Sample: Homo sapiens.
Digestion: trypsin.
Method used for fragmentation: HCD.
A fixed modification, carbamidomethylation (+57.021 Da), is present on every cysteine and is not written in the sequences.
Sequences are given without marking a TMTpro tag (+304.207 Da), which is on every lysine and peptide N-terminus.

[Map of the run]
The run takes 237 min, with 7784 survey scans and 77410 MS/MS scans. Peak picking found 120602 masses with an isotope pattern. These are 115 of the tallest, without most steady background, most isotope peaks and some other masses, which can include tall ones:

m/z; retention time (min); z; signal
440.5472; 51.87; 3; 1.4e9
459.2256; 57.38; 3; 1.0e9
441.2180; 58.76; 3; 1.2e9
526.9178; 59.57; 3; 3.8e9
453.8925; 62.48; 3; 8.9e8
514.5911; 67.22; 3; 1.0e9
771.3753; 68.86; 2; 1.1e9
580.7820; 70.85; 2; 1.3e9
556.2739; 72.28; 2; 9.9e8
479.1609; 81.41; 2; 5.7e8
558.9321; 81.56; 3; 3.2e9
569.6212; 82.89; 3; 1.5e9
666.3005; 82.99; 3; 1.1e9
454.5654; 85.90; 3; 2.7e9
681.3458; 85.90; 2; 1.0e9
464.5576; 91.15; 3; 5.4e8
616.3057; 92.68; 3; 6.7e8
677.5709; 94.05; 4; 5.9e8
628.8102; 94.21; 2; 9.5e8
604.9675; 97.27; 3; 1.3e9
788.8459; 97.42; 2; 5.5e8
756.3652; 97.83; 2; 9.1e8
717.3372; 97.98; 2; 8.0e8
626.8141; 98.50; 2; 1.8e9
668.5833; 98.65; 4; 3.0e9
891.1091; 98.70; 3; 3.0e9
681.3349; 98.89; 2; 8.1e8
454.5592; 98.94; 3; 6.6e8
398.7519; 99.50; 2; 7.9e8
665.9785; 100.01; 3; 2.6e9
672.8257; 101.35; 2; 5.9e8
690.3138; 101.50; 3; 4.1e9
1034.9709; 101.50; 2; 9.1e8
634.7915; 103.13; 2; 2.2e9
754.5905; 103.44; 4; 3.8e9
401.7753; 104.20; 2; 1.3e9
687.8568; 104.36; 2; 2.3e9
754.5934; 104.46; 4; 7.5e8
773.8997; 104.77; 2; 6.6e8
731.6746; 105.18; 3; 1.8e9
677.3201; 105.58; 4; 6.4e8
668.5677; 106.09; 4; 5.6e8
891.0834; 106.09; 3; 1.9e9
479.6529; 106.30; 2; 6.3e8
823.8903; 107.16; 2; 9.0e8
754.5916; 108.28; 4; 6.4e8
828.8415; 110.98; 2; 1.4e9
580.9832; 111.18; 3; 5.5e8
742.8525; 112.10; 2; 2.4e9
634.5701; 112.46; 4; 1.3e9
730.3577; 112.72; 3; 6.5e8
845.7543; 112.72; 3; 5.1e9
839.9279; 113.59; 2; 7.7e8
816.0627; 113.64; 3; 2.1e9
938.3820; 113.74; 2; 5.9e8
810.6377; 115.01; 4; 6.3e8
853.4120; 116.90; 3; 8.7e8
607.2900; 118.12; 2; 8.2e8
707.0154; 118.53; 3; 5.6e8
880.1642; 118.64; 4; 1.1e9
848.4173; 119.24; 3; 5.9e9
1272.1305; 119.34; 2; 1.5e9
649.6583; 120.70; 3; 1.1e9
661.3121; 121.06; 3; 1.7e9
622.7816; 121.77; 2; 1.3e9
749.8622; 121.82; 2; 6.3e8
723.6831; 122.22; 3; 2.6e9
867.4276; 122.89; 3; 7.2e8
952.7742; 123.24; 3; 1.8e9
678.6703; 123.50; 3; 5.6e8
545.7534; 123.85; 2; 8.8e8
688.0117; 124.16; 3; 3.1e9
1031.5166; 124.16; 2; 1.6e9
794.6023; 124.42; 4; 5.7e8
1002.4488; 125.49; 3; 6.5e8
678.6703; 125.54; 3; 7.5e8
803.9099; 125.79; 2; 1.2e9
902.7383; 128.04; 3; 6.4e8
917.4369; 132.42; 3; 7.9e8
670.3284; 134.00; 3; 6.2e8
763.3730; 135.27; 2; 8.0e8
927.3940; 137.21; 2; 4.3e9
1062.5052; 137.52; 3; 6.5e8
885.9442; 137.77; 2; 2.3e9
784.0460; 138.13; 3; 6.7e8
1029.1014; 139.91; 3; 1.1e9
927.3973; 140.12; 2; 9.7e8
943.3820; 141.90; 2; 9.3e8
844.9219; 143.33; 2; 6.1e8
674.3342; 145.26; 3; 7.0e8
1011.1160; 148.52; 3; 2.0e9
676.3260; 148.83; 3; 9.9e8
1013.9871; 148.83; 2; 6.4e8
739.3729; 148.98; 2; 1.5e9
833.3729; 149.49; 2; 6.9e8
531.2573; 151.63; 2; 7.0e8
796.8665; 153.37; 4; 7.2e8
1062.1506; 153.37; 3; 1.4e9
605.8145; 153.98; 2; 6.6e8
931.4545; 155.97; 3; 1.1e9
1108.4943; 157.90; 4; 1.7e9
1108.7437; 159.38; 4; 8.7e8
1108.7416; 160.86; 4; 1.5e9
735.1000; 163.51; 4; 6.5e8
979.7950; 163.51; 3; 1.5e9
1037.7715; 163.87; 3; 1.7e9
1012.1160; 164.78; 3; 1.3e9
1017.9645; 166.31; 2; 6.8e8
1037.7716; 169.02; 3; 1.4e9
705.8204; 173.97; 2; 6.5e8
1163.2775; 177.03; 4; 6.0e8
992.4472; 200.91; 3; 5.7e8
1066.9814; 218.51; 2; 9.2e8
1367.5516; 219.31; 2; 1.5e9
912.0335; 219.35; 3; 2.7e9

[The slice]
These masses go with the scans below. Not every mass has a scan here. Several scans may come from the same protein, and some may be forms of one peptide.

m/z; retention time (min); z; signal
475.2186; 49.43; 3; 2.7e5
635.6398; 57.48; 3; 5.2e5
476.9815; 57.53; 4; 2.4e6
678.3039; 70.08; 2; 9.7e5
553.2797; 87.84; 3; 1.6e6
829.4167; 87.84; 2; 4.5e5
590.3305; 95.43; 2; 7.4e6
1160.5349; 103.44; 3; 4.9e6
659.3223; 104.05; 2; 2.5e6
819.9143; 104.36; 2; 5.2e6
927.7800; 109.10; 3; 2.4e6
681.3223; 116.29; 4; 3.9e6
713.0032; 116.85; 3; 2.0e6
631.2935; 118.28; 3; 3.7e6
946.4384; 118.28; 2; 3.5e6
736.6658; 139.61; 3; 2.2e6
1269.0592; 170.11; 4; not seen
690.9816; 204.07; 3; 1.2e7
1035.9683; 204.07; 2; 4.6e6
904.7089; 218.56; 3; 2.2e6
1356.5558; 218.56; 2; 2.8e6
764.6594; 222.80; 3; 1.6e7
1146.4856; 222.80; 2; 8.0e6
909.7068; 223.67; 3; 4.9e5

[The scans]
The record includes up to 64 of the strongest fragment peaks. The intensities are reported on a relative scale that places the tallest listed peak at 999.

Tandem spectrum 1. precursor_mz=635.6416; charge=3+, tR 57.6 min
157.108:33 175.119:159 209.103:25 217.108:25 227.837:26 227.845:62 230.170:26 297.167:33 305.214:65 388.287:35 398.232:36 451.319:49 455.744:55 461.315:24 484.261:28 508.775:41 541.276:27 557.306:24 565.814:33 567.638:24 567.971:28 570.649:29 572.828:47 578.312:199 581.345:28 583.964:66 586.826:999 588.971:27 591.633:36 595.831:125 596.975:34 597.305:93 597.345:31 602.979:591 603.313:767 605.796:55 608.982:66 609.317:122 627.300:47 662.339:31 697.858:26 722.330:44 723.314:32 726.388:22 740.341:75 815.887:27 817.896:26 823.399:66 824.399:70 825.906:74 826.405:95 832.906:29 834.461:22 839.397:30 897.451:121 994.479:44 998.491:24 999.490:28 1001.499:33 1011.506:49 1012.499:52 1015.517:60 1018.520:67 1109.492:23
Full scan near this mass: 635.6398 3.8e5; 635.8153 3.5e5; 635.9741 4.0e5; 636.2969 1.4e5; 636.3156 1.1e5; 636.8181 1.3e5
Putative IDs:
  RHQS(+79.97)DGNEIAHTR, probability 0.99
Fragment assignments:
603.313 parent-98^3 isotope
602.979 parent-98^3
175.119 y1
897.451 y8
823.399 y7-17
305.214 tag ion
605.796 b8-98^2
455.744 b5-98^2
398.232 b4-98^2
157.108 y1-18
597.345 y5
662.339 b9-98^2
484.261 y4
581.345 b2-17
541.276 b7-98^2
697.858 b10-98^2
461.315 b1
726.388 y6

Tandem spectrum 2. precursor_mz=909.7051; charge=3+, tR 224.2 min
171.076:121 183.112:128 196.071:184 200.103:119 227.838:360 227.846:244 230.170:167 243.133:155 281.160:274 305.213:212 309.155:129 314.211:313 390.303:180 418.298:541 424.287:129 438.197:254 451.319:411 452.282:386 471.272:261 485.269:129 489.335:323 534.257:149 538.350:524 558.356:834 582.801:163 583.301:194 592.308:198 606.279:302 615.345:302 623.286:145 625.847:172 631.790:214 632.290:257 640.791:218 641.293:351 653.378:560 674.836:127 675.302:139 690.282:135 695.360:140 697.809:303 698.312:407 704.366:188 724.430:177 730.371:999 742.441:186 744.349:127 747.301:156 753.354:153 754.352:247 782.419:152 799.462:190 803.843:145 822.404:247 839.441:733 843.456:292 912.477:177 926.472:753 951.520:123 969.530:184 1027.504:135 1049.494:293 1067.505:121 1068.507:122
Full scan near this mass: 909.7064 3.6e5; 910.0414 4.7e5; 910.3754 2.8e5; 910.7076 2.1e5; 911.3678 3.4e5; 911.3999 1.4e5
Putative IDs:
  FYDLS(+79.97)DS(+79.97)DS(+79.97)NLSGEDSK, probability 0.98
Fragment assignments:
730.371 b3
926.472 y6
839.441 y5
653.378 y3
538.350 y2
451.319 y1
452.282 b1
615.345 b2
843.456 b4
305.213 tag ion
912.477 b5-98
782.419 y4
1027.504 b6-98
424.287 a1

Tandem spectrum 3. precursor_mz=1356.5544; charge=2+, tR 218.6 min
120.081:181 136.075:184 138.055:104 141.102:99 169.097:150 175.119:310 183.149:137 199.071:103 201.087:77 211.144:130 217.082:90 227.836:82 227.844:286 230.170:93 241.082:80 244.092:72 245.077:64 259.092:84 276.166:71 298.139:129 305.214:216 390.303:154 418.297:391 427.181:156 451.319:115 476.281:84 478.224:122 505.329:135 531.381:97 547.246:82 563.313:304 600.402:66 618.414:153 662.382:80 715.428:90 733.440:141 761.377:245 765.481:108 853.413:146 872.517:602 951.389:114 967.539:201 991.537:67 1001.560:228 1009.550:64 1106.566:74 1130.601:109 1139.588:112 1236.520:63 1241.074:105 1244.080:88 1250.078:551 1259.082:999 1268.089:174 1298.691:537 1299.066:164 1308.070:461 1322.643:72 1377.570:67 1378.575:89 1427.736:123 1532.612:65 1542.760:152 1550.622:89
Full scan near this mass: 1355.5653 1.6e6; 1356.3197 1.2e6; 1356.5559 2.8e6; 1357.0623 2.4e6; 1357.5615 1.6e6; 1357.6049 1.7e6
Putative IDs:
  LSLFSDGDS(+79.97)SESEDTLS(+79.97)SSER, probability 0.40
  LSLFSDGDSS(+79.97)ESEDTLS(+79.97)SSER, probability 0.30
  LSLFSDGDSSES(+79.97)EDTLS(+79.97)SSER, probability 0.25
Same sequence; the site is what is uncertain.
Fragment assignments, taking the likeliest candidate:
418.297 b1
175.119 y1
761.377 y7-98
305.214 tag ion
967.539 b6
120.081 imm F
390.303 a1
618.414 b3
505.329 b2
478.224 y4
1139.588 b8
765.481 b4
547.246 y5-98
600.402 b3-18

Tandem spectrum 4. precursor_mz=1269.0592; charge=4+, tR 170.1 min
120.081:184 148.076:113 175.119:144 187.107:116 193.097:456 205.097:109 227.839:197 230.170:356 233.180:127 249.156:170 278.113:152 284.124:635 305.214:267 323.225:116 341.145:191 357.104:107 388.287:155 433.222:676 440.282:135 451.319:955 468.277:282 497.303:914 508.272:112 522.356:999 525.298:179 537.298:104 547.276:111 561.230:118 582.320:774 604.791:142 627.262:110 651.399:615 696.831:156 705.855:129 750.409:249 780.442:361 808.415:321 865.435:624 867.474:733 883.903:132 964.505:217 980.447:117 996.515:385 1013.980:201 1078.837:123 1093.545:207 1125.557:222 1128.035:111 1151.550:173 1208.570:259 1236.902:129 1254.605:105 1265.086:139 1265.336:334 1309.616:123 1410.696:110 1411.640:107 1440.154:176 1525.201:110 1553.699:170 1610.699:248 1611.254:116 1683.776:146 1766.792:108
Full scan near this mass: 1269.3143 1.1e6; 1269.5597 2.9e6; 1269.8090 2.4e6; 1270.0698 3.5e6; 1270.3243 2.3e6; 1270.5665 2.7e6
Putative IDs:
  YYYAVVDCDS(+79.97)PETASKIYEDCDGLEFES(+79.97)SCSFIDLR at M+1, probability 0.15
  YYYAVVDCDSPETAS(+79.97)KIYEDCDGLEFES(+79.97)SCSFIDLR at M+1, probability 0.10
  YYYAVVDCDSPETASKIYEDCDGLEFES(+79.97)S(+79.97)CSFIDLR at M+1, probability 0.10
  YYYAVVDCDS(+79.97)PETASKIYEDCDGLEFESS(+79.97)CSFIDLR at M+1, probability 0.05
Same sequence; the site is what is uncertain.
Fragment assignments, taking the likeliest candidate:
865.435 b4
468.277 b1
305.214 tag ion
750.409 y6
964.505 b5
120.081 imm F
175.119 y1
440.282 a1
980.447 y8-17

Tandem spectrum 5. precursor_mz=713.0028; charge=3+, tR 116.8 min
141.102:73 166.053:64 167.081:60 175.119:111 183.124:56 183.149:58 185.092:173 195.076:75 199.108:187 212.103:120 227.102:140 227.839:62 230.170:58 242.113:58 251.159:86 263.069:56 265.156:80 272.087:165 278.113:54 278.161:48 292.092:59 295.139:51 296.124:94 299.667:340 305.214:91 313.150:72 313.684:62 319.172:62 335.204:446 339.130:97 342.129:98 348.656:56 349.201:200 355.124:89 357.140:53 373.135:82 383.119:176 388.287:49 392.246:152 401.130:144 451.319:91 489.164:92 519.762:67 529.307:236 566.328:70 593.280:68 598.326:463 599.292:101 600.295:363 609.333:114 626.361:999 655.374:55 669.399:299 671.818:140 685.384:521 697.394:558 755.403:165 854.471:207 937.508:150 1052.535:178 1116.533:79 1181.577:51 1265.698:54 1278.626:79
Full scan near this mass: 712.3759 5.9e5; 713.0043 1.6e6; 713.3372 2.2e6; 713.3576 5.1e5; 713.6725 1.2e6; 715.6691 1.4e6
Putative IDs:
  SHS(+79.97)VPEN(+0.98)M(+15.99)VEPPLSGR, probability 0.90
Fragment assignments:
626.361 y6
697.394 b4-98
598.326 b3-98
299.667 b3-98^2
529.307 b2
854.471 y8
349.201 b4-98^2
199.108 int. PE-28
1052.535 y10-64
755.403 y7
392.246 b1
937.508 y9-64
671.818 y12^2
227.102 int. PE
609.333 y6-17
175.119 y1
342.129 int. PEN(+0.98)
489.164 int. PEN(+0.98)M(+15.99)
305.214 tag ion
265.156 b2^2
1116.533 y10
1278.626 y12-64
593.280 b8-98^2
519.762 b7-98^2
319.172 y3
313.684 y6^2
348.656 b3^2
263.069 int. N(+0.98)M(+15.99)
1181.577 y11-64

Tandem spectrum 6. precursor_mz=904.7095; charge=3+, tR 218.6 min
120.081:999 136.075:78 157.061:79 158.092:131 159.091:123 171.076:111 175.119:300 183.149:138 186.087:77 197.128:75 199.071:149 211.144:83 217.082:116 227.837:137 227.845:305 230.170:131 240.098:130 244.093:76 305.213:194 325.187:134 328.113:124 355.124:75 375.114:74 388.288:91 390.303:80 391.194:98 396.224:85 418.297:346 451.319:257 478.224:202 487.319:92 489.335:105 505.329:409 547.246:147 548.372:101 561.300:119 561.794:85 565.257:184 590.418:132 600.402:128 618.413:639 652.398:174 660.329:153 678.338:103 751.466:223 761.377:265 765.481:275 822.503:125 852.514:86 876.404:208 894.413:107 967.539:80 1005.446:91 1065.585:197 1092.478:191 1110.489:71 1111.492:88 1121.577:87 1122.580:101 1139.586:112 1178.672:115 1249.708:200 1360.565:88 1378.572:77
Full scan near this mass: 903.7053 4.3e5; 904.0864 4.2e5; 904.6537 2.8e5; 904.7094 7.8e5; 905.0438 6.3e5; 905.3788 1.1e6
Putative IDs:
  LSLFSDGDS(+79.97)SESEDT(+79.97)LSSSER, probability 0.25
  LSLFSDGDSS(+79.97)ESEDT(+79.97)LSSSER, probability 0.25
  LSLFSDGDS(+79.97)SESEDTLS(+79.97)SSER, probability 0.20
  LSLFSDGDSS(+79.97)ESEDTLS(+79.97)SSER, probability 0.15
Same sequence; the site is what is uncertain.
Fragment assignments, taking the likeliest candidate:
120.081 imm F
618.413 b3
505.329 b2
418.297 b1
175.119 y1
765.481 b4
761.377 y7-98
876.404 y8-98
478.224 y4
305.213 tag ion
1092.478 y10-98
565.257 y5
660.329 y6-18
199.071 int. SE-18
547.246 y5-18
590.418 a3
158.092 y1-17
600.402 b3-18
217.082 int. SE
1139.586 b8
678.338 y6
1122.580 b8-18 isotope
391.194 y3
487.319 b2-18
1005.446 y9-98
1121.577 b8-18
852.514 b5
967.539 b6
390.303 a1
375.114 int. SDGD

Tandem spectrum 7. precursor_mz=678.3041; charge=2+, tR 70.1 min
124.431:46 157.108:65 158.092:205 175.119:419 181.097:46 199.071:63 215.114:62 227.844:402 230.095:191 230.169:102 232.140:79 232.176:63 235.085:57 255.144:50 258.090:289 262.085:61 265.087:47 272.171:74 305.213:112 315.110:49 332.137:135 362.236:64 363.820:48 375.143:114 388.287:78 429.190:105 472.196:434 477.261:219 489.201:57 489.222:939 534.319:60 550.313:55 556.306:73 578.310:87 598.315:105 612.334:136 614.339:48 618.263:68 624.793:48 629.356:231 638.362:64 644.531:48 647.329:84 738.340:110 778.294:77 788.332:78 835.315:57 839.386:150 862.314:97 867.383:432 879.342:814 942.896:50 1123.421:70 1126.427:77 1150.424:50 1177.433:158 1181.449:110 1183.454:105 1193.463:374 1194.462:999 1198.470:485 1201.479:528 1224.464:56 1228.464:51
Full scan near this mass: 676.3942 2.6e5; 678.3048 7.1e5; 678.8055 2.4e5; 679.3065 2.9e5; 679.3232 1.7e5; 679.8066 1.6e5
Putative IDs:
  GDTCEPCGR, probability 0.99
Fragment assignments:
489.222 y4
879.342 y7
472.196 y4-17
867.383 b5
175.119 y1
477.261 b2
158.092 y1-17
839.386 a5
375.143 y3-17
305.213 tag ion
738.340 b4
862.314 y7-17
578.310 b3
232.140 y2
778.294 y6
618.263 y5
157.108 y1-18
362.236 b1
215.114 y2-17
550.313 a3
315.110 int. PCG

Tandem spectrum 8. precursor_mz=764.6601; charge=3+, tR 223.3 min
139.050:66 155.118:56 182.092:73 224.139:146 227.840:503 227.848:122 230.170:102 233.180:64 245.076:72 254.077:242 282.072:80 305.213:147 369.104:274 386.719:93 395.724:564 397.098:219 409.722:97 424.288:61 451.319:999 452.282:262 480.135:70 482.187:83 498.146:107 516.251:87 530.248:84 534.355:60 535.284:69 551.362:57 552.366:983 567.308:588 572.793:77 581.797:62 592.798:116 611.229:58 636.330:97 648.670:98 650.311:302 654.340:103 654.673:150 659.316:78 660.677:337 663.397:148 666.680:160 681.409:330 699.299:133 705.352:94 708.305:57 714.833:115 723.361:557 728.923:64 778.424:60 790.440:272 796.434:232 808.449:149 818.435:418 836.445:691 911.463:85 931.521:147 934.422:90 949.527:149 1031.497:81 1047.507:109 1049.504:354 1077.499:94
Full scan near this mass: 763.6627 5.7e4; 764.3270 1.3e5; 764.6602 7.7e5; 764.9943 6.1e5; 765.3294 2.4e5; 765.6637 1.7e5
Putative IDs:
  FDSS(+79.97)LLS(+79.97)S(+79.97)DDETK, probability 0.95
Fragment assignments:
451.319 y1
552.366 y2
836.445 b5-98
567.308 b2
723.361 b4-98
681.409 y3
452.282 b1
796.434 y4
949.527 b6-98
663.397 y3-18
305.213 tag ion
1047.507 b6
654.340 b3
636.330 b3-18
934.422 b5
911.463 y5
245.076 int. DE
424.288 a1
534.355 y2-18
778.424 y4-18

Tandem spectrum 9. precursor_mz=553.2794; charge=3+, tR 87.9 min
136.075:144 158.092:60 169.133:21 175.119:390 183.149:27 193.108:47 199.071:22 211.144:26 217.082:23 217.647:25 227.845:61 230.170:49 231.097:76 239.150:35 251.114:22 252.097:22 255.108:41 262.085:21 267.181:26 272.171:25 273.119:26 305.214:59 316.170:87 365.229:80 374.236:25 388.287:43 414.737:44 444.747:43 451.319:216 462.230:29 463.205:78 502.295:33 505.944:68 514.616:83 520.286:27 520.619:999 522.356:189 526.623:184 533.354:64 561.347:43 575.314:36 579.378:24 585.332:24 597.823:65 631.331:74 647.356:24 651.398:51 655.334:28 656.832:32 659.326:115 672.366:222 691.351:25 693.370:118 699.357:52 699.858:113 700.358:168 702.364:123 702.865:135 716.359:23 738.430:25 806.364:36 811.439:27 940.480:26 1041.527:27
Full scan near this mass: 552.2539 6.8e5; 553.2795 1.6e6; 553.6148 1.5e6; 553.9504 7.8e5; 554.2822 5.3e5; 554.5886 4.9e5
Putative IDs:
  S(+79.97)QTERPLATDR, probability 0.98
Fragment assignments:
520.619 parent-98^3
175.119 y1
672.366 y6
693.370 b10-98^2
231.097 int. TE
158.092 y1-17
305.214 tag ion
414.737 y7^2
444.747 b5-98^2
575.314 y5
502.295 b2-98
462.230 y4
655.334 y6-17
183.149 int. PL-28
811.439 y7-17
1041.527 y9-17
273.119 y2-17
211.144 int. PL
940.480 y8-17
585.332 b8-98^2
217.082 int. TD
199.071 int. TD-18

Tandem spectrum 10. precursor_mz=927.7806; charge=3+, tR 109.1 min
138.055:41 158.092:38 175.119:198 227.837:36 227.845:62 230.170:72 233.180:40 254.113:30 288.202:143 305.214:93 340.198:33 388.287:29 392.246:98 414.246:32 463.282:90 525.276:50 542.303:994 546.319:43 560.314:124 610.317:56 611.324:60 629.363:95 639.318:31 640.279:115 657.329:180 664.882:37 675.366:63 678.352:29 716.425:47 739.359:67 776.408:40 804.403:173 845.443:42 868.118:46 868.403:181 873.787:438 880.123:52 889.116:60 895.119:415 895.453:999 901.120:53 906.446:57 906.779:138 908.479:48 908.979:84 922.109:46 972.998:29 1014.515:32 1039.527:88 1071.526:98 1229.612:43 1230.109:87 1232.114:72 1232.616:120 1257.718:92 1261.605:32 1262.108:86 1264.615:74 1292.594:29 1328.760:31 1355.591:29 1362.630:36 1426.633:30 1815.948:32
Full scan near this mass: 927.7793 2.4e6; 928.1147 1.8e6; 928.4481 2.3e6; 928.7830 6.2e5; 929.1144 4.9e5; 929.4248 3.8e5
Putative IDs:
  SAM(+15.99)EEPSSSEAPAKN(+0.98)GAGS(+79.97)LR, probability 0.90
Fragment assignments:
895.453 parent-98^3 isotope
542.303 y6-98
895.119 parent-98^3
175.119 y1
868.403 b5
657.329 y7-98
804.403 b5-64
288.202 y2
906.779 parent-64^3 isotope
640.279 y6
392.246 b1
1071.526 b15^2
629.363 y10-98^2
305.214 tag ion
1257.718 y10-98
463.282 b2
908.979 y16-98^2 isotope
739.359 b4
675.366 b4-64
906.446 parent-64^3
610.317 b3
908.479 y16-98^2
716.425 int. PAKN(+0.98)
922.109 parent-17^3
546.319 b3-64
158.092 y1-17
664.882 y11-98^2
1362.630 b11-64
1815.948 y16-98
414.246 y4-98
1328.760 y11-98
1426.633 b11
1355.591 b10
678.352 y10^2
972.998 y17-98^2

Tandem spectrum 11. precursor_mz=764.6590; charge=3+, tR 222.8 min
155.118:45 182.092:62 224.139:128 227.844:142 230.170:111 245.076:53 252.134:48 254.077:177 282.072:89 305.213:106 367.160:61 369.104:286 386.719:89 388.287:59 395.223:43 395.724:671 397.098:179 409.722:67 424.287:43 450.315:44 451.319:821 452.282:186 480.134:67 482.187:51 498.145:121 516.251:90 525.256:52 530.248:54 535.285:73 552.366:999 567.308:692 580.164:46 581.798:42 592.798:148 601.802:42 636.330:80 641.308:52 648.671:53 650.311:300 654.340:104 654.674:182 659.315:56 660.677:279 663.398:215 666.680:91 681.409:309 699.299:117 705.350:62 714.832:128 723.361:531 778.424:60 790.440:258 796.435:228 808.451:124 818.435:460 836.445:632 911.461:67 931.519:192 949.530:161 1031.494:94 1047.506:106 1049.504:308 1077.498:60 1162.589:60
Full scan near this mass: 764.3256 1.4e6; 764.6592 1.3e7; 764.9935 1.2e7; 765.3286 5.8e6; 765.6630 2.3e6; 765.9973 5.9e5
The same precursor as scan 8. The peaks in common include that scan's b2, b3, b6, y1, y2, y3, y4 and y5.
Putative IDs:
  FDSS(+79.97)LLS(+79.97)S(+79.97)DDETK, probability 0.95
Fragment assignments:
552.366 y2
451.319 y1
567.308 b2
836.445 b5-98
723.361 b4-98
681.409 y3
796.435 y4
663.398 y3-18
452.282 b1
949.530 b6-98
305.213 tag ion
1047.506 b6
654.340 b3
636.330 b3-18
911.461 y5
778.424 y4-18
245.076 int. DE
424.287 a1

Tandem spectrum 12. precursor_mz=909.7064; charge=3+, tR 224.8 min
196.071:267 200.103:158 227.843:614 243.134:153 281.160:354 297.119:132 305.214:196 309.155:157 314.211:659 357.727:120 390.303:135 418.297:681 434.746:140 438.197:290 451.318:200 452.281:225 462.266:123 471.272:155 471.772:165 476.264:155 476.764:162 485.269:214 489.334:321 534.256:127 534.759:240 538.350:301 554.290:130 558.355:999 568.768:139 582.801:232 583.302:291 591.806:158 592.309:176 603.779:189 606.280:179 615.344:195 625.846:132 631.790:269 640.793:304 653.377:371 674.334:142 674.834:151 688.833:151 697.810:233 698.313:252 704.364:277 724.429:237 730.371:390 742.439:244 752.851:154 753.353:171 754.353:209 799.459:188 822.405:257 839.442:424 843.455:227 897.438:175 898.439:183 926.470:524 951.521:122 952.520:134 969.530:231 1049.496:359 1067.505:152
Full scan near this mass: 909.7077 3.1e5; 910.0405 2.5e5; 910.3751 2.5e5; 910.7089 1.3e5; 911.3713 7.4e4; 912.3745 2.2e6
The same precursor as scan 2. Recurring here: scan 2's b2, b3, b4, y1, y2, y3, y5 and y6.
Putative IDs:
  FYDLS(+79.97)DS(+79.97)DS(+79.97)NLSGEDSK, probability 0.95
Fragment assignments:
926.470 y6
839.442 y5
730.371 b3
653.377 y3
538.350 y2
843.455 b4
452.281 b1
451.318 y1
305.214 tag ion
615.344 b2

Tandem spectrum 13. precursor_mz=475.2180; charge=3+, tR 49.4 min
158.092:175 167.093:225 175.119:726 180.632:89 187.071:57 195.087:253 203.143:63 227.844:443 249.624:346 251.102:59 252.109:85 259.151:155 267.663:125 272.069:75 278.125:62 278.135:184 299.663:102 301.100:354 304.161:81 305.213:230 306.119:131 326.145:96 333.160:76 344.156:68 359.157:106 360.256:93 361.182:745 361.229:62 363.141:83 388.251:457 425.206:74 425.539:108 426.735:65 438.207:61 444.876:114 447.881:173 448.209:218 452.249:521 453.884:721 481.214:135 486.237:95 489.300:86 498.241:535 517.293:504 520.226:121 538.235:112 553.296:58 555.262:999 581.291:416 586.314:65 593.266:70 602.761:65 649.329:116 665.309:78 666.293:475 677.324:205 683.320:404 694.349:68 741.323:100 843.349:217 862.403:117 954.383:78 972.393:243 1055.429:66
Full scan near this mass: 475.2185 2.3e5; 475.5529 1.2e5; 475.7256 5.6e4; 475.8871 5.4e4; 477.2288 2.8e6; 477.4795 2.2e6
Putative IDs:
  M(+15.99)ECQGHGER, probability 0.99
Fragment assignments:
555.262 y5
361.182 y3
175.119 y1
453.884 parent-64^3
498.241 y4
452.249 b1
517.293 b2-64
666.293 y6-17
581.291 b2
683.320 y6
249.624 y4^2
195.087 int. GH
972.393 y8
305.213 tag ion
167.093 int. GH-28
843.349 y7
677.324 b3-64
278.135 y5^2
158.092 y1-17
481.214 y4-17
862.403 b5-64
538.235 y5-17
741.323 b3
252.109 int. GHG
304.161 y2
954.383 y8-18
665.309 y6-18
333.160 y6-18^2
344.156 y3-17
553.296 a2
187.071 int. GE

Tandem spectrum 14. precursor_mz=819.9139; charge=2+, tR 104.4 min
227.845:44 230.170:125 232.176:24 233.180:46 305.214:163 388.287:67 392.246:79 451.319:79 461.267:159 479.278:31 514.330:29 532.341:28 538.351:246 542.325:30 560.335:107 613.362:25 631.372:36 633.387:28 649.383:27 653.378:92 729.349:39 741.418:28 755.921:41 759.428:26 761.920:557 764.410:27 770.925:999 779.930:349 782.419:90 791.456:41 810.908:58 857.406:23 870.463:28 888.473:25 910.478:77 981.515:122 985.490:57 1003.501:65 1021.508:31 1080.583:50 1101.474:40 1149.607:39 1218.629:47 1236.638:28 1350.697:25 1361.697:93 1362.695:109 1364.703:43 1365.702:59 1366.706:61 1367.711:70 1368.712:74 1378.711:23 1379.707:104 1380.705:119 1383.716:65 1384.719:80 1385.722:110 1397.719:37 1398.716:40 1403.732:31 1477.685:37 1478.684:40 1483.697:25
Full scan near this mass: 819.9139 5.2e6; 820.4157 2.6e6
Putative IDs:
  SS(+79.97)VAQEDSK, probability 0.98
Fragment assignments:
770.925 parent-98^2
538.351 y2
305.214 tag ion
461.267 b2-98
981.515 y6
560.335 b3-98
653.378 y3
782.419 y4
392.246 b1
451.319 y1
910.478 y5
1003.501 b7-98
810.908 parent-18^2
1080.583 y7
1101.474 b7
729.349 b4
1149.607 y8-98
631.372 b4-98
764.410 y4-18
759.428 b5-98
888.473 b6-98
857.406 b5

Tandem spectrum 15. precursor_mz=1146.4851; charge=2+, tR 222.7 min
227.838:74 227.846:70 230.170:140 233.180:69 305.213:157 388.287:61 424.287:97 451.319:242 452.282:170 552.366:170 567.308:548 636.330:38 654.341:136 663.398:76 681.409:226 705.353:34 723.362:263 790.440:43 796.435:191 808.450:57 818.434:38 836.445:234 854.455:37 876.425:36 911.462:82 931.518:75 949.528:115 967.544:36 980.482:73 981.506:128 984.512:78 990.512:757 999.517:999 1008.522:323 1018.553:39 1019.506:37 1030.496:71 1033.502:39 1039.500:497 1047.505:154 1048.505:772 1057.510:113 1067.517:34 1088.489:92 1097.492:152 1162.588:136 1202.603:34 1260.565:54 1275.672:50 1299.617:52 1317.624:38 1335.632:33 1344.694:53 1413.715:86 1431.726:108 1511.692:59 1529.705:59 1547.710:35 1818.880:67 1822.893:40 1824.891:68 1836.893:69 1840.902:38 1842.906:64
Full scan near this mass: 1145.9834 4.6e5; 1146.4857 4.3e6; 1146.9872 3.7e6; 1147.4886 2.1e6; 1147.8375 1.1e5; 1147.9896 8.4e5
Same neutral mass as scan 11, in a different charge state and at about the same time. The peaks in common include that scan's b2, b3, b6, y1, y2, y3, y4 and y5.
Putative IDs:
  FDSS(+79.97)LLS(+79.97)S(+79.97)DDETK, probability 0.98
Fragment assignments:
567.308 b2
723.362 b4-98
451.319 y1
836.445 b5-98
681.409 y3
796.435 y4
452.282 b1
552.366 y2
305.213 tag ion
1047.505 b6
1097.492 parent-98^2
654.341 b3
949.528 b6-98
424.287 a1
911.462 y5
663.398 y3-18
980.482 y6-98
1260.565 y8-98
636.330 b3-18
1019.506 a6

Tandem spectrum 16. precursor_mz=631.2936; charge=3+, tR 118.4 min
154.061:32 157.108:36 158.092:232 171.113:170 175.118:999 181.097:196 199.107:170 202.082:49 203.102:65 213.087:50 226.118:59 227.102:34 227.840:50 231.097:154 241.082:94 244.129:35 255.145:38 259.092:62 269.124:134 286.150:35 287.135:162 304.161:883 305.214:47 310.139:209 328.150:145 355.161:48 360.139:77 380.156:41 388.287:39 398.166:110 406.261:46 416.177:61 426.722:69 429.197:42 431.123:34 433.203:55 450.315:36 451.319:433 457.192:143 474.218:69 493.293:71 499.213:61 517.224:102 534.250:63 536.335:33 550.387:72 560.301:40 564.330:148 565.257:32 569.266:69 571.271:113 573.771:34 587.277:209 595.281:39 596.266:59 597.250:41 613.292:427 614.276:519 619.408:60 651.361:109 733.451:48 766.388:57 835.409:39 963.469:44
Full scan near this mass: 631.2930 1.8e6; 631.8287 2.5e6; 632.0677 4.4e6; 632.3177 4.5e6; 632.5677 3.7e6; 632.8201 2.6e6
Putative IDs:
  TSASDS(+79.97)QNS(+79.97)VK, probability 0.90
Fragment assignments:
451.319 y1
564.330 b3
651.361 b4
550.387 y2
493.293 b2
619.408 y3-98
766.388 b5
733.451 y4-98
305.214 tag ion
406.261 b1
963.469 b7-98
835.409 b6-98
536.335 a3

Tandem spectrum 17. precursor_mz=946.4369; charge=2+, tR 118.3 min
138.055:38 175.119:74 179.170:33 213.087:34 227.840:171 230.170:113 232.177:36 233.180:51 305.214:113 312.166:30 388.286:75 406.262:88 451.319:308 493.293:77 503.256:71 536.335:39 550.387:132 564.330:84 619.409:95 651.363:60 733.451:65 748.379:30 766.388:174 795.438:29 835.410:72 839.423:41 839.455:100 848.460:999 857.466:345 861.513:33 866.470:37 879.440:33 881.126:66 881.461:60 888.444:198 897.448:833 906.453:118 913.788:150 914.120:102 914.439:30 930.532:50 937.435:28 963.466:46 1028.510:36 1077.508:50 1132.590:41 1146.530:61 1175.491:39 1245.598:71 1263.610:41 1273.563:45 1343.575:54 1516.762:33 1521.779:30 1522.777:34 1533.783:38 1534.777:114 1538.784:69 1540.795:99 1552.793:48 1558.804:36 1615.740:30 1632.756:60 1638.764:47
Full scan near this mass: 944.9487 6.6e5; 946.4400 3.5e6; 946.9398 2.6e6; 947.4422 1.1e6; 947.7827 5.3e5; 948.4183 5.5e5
The same neutral mass as scan 16, at another charge and at about the same time. Recurring here: scan 16's b1, b2, b3, b4, b5, y1 and y2.
Putative IDs:
  TSASDS(+79.97)QNS(+79.97)VK, probability 0.99
Fragment assignments:
897.448 parent-98^2
451.319 y1
766.388 b5
550.387 y2
305.214 tag ion
619.409 y3-98
406.262 b1
564.330 b3
493.293 b2
835.410 b6-98
733.451 y4-98
651.363 b4
1343.575 b10-98
1077.508 b8-98
963.466 b7-98
536.335 a3
1175.491 b8
1028.510 y6-98
861.513 y5-98
748.379 b5-18
937.435 parent-18^2

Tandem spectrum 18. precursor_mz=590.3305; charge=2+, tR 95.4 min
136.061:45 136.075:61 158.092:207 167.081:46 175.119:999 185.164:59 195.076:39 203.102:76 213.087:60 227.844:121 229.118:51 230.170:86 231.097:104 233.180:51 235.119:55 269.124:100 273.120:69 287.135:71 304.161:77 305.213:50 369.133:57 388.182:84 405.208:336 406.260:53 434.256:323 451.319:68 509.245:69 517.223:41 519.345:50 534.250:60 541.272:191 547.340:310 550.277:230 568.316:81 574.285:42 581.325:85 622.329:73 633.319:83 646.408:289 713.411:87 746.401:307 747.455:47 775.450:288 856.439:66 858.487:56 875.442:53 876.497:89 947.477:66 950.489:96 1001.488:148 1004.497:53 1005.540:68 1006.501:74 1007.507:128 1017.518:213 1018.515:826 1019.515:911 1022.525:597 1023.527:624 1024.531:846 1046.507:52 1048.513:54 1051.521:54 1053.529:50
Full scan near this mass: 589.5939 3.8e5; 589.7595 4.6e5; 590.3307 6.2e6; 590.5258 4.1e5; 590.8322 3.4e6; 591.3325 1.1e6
Putative IDs:
  EIVETER, probability 0.60
  ELVETER, probability 0.35
Leucine and isoleucine cannot be told apart here.
Fragment assignments, taking the likeliest candidate:
175.119 y1
405.208 y3
434.256 b1
547.340 b2
746.401 y6
646.408 b3
775.450 b4
158.092 y1-17
876.497 b5
581.325 parent-18^2
388.182 y3-17
633.319 y5
304.161 y2
287.135 y2-17
1005.540 b6
534.250 y4
858.487 b5-18
406.260 a1
305.213 tag ion
519.345 a2
747.455 a4
517.223 y4-17

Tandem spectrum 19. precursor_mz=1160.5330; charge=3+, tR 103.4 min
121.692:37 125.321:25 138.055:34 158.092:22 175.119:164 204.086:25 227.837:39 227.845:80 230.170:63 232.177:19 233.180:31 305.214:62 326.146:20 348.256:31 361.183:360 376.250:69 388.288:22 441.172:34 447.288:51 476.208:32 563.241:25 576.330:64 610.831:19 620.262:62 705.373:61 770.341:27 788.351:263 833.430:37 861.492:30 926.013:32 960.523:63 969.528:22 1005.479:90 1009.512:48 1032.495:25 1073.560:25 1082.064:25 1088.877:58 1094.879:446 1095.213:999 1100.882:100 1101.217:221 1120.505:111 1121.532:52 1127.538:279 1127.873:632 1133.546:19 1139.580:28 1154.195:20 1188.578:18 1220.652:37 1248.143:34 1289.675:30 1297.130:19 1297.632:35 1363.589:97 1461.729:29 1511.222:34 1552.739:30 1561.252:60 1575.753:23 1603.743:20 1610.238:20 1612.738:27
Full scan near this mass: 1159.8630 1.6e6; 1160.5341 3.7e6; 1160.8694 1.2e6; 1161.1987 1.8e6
Putative IDs:
  AAEEQGDDQDS(+79.97)EKS(+79.97)KPAGSDGER at M+1, probability 0.99
Fragment assignments:
1127.873 parent-98^3 isotope
361.183 y3
1127.538 parent-98^3
788.351 y8
175.119 y1
1120.505 b8
1363.589 b10
1005.479 b7
376.250 b1
576.330 b3
620.262 y6
305.214 tag ion
705.373 b4
447.288 b2
1009.512 y13-98^2
1220.652 y9
833.430 b5
1297.632 b15-98^2 isotope
476.208 y4
926.013 y12-98^2
348.256 a1
861.492 y11-98^2
1289.675 y10-98
770.341 y8-18
563.241 y5
158.092 y1-17
1603.743 b22-98^2
1154.195 parent-18^3
1297.130 b15-98^2
610.831 y9^2
1188.578 y16-98^2

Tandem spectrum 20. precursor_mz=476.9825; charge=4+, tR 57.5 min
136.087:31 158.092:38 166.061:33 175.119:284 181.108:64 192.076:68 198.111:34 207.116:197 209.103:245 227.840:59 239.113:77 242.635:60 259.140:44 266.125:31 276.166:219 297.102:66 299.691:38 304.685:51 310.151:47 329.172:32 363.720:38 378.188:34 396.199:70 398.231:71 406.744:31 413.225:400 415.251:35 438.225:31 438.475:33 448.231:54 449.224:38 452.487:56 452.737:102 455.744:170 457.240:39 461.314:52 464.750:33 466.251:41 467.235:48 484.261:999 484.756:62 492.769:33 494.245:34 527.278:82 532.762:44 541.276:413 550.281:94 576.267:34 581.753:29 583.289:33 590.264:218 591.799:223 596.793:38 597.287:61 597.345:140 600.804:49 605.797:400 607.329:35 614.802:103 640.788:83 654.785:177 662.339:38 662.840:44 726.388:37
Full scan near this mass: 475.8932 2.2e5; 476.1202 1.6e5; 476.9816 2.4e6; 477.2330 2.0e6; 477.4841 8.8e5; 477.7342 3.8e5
The same neutral mass as scan 1, in a different charge state and at about the same time. The peaks in common include scan 1's b1, y1, y4, y5 and y6.
Putative IDs:
  RHQS(+79.97)DGNEIAHTR, probability 0.99
Fragment assignments:
484.261 y4
541.276 b7-98^2
413.225 y3
605.797 b8-98^2
175.119 y1
209.103 int. AH
276.166 y2
590.264 b7^2
207.116 y3^2
654.785 b8^2
455.744 b5-98^2
597.345 y5
452.737 parent-98^4 isotope
239.113 int. HT
398.231 b4-98^2
396.199 y3-17
181.108 int. AH-28
242.635 y4^2
452.487 parent-98^4
461.314 b1
467.235 y4-17
310.151 int. AHT
662.840 b9-98^2 isotope
259.140 y2-17
466.251 y4-18
158.092 y1-17
363.720 b3^2
662.339 b9-98^2
299.691 b2^2
726.388 y6
198.111 y3-18^2
266.125 int. HQ
581.753 b7-17^2

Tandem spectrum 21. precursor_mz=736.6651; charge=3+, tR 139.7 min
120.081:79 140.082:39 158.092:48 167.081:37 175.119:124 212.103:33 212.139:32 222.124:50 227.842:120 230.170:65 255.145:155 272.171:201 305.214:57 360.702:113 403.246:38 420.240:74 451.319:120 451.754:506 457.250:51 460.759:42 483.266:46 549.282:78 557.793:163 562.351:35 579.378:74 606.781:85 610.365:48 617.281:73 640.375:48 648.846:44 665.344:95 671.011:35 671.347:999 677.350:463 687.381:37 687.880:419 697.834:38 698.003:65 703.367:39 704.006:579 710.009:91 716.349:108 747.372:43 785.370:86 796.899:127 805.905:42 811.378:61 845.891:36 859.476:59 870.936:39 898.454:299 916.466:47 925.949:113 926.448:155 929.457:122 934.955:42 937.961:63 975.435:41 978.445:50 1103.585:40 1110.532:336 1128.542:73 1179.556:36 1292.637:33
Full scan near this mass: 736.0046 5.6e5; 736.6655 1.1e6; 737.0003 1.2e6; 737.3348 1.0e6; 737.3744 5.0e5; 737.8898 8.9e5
Putative IDs:
  DSGRLS(+79.97)PDLS(+79.97)VCGQPR, probability 0.99
Fragment assignments:
704.006 parent-98^3
451.754 b6-98^2
1110.532 y10-98
898.454 y8-98
272.171 y2
557.793 b8-98^2
255.145 y2-17
175.119 y1
360.702 b4^2
716.349 y6
785.370 y7-98
606.781 b8^2
420.240 b1
617.281 y5
305.214 tag ion
457.250 y4
158.092 y1-17
747.372 b11-98^2
703.367 b4-17
697.834 b10-98^2
845.891 y15-98^2

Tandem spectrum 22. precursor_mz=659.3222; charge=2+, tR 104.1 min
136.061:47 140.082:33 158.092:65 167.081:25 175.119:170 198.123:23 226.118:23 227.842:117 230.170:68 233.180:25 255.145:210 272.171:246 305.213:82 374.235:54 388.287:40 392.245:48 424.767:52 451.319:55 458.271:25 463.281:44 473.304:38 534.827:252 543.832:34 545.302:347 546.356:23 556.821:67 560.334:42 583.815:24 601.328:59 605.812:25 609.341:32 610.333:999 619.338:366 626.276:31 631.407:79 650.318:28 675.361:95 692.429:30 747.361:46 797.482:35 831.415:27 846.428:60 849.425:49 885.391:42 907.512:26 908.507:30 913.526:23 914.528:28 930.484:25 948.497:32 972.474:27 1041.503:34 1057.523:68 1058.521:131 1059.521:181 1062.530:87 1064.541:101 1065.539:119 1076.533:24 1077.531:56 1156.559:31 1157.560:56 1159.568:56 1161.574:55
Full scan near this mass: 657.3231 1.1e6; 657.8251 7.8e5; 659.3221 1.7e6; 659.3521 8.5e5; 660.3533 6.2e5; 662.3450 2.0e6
Putative IDs:
  S(+79.97)VSDSSVPR, probability 0.98
Fragment assignments:
610.333 parent-98^2
545.302 y5
272.171 y2
255.145 y2-17
175.119 y1
675.361 b4-98
305.213 tag ion
158.092 y1-17
846.428 y8
849.425 b6-98
747.361 y7
560.334 b3-98
473.304 b2-98
948.497 b7-98
650.318 parent-18^2
458.271 y4

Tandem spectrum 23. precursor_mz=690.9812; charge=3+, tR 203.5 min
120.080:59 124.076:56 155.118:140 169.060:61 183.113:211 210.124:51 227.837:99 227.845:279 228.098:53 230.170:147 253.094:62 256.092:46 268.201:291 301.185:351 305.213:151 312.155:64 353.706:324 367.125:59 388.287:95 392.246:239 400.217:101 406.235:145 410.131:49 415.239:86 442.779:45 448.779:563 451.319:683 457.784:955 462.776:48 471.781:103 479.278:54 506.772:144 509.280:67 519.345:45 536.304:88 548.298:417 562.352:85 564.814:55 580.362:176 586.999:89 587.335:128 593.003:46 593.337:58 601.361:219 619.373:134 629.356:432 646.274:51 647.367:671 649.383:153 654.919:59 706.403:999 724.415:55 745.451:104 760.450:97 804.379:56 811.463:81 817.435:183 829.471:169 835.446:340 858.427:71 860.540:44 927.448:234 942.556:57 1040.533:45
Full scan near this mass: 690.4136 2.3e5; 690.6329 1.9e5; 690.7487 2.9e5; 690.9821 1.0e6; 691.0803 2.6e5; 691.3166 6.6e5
Putative IDs:
  SSS(+79.97)VLS(+79.97)LEGS(+79.97)EK, probability 0.98
Fragment assignments:
706.403 y4-98
451.319 y1
647.367 b4-98
548.298 b3-98
835.446 y5-98
353.706 y4-98^2
392.246 b1
927.448 b6-98
580.362 y2
649.383 y3-98
305.213 tag ion
760.450 b5-98
562.352 y2-18
858.427 b5
804.379 y4
479.278 b2
646.274 b3
410.131 int. S(+79.97)LE
1040.533 b7-98

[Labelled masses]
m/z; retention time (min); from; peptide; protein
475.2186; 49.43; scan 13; M(+15.99)ECQGHGER; DNAJA1
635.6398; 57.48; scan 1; RHQS(+79.97)DGNEIAHTR; SIPA1L1
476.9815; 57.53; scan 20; RHQS(+79.97)DGNEIAHTR; SIPA1L1
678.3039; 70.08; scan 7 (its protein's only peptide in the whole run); GDTCEPCGR; EPHA7 (rests on one peptide)
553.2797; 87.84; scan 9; S(+79.97)QTERPLATDR; SIPA1L1
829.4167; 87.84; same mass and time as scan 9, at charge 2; S(+79.97)QTERPLATDR; SIPA1L1
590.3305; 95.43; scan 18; EIVETER (I or L uncertain); PLEKHG3 (or a close relative)
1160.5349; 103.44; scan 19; AAEEQGDDQDS(+79.97)EKS(+79.97)KPAGSDGER at M+1; HNRNPUL2
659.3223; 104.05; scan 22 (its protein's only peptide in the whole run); S(+79.97)VSDSSVPR; BLTP1 (rests on one peptide)
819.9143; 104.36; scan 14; SS(+79.97)VAQEDSK; PLEKHG3
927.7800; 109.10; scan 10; SAM(+15.99)EEPSSSEAPAKN(+0.98)GAGS(+79.97)LR; PLEKHG3
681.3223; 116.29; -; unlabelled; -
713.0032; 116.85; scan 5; SHS(+79.97)VPEN(+0.98)M(+15.99)VEPPLSGR; PLEKHG3
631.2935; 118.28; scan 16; TSASDS(+79.97)QNS(+79.97)VK; ERCC5
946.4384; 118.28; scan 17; TSASDS(+79.97)QNS(+79.97)VK; ERCC5
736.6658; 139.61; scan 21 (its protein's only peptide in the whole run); DSGRLS(+79.97)PDLS(+79.97)VCGQPR; HASPIN (rests on one peptide)
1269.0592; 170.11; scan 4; YYYAVVDCDS(+79.97)PETASKIYEDCDGLEFES(+79.97)SCSFIDLR at M+1 (only a guess); ESF1, if the peptide is right
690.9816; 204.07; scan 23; SSS(+79.97)VLS(+79.97)LEGS(+79.97)EK; PLEKHG3
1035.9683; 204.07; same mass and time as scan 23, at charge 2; SSS(+79.97)VLS(+79.97)LEGS(+79.97)EK; PLEKHG3
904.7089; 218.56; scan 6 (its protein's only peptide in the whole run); LSLFSDGDS(+79.97)SESEDT(+79.97)LSSSER (site uncertain); VRK3 (rests on one peptide)
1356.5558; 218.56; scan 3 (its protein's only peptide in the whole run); LSLFSDGDS(+79.97)SESEDTLS(+79.97)SSER (site uncertain); VRK3 (rests on one peptide)
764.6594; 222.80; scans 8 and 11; FDSS(+79.97)LLS(+79.97)S(+79.97)DDETK; ERCC5
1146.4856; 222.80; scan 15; FDSS(+79.97)LLS(+79.97)S(+79.97)DDETK; ERCC5
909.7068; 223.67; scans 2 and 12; FYDLS(+79.97)DS(+79.97)DS(+79.97)NLSGEDSK; ESF1

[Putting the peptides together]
- Scans 1, 9 and 20: 2 peptides of Signal-induced proliferation-associated 1-like protein 1 (SIPA1L1, O43166). These scans cover residues 7-17 and 1505-1517 of its 1804 residues.
- Scans 5, 10, 14, 18 and 23: 5 peptides of Pleckstrin homology domain-containing family G member 3 (PLEKHG3, A1L390). These scans cover residues 34-54, 100-106, 617-625, 638-649 and 1079-1094 of its 1219 residues. 1 of the peptides could also come from a close relative.
- Scans 8, 11, 15, 16 and 17: 2 peptides of DNA excision repair protein ERCC-5 (ERCC5, P28715). These scans cover residues 556-568 and 1124-1134 of its 1186 residues.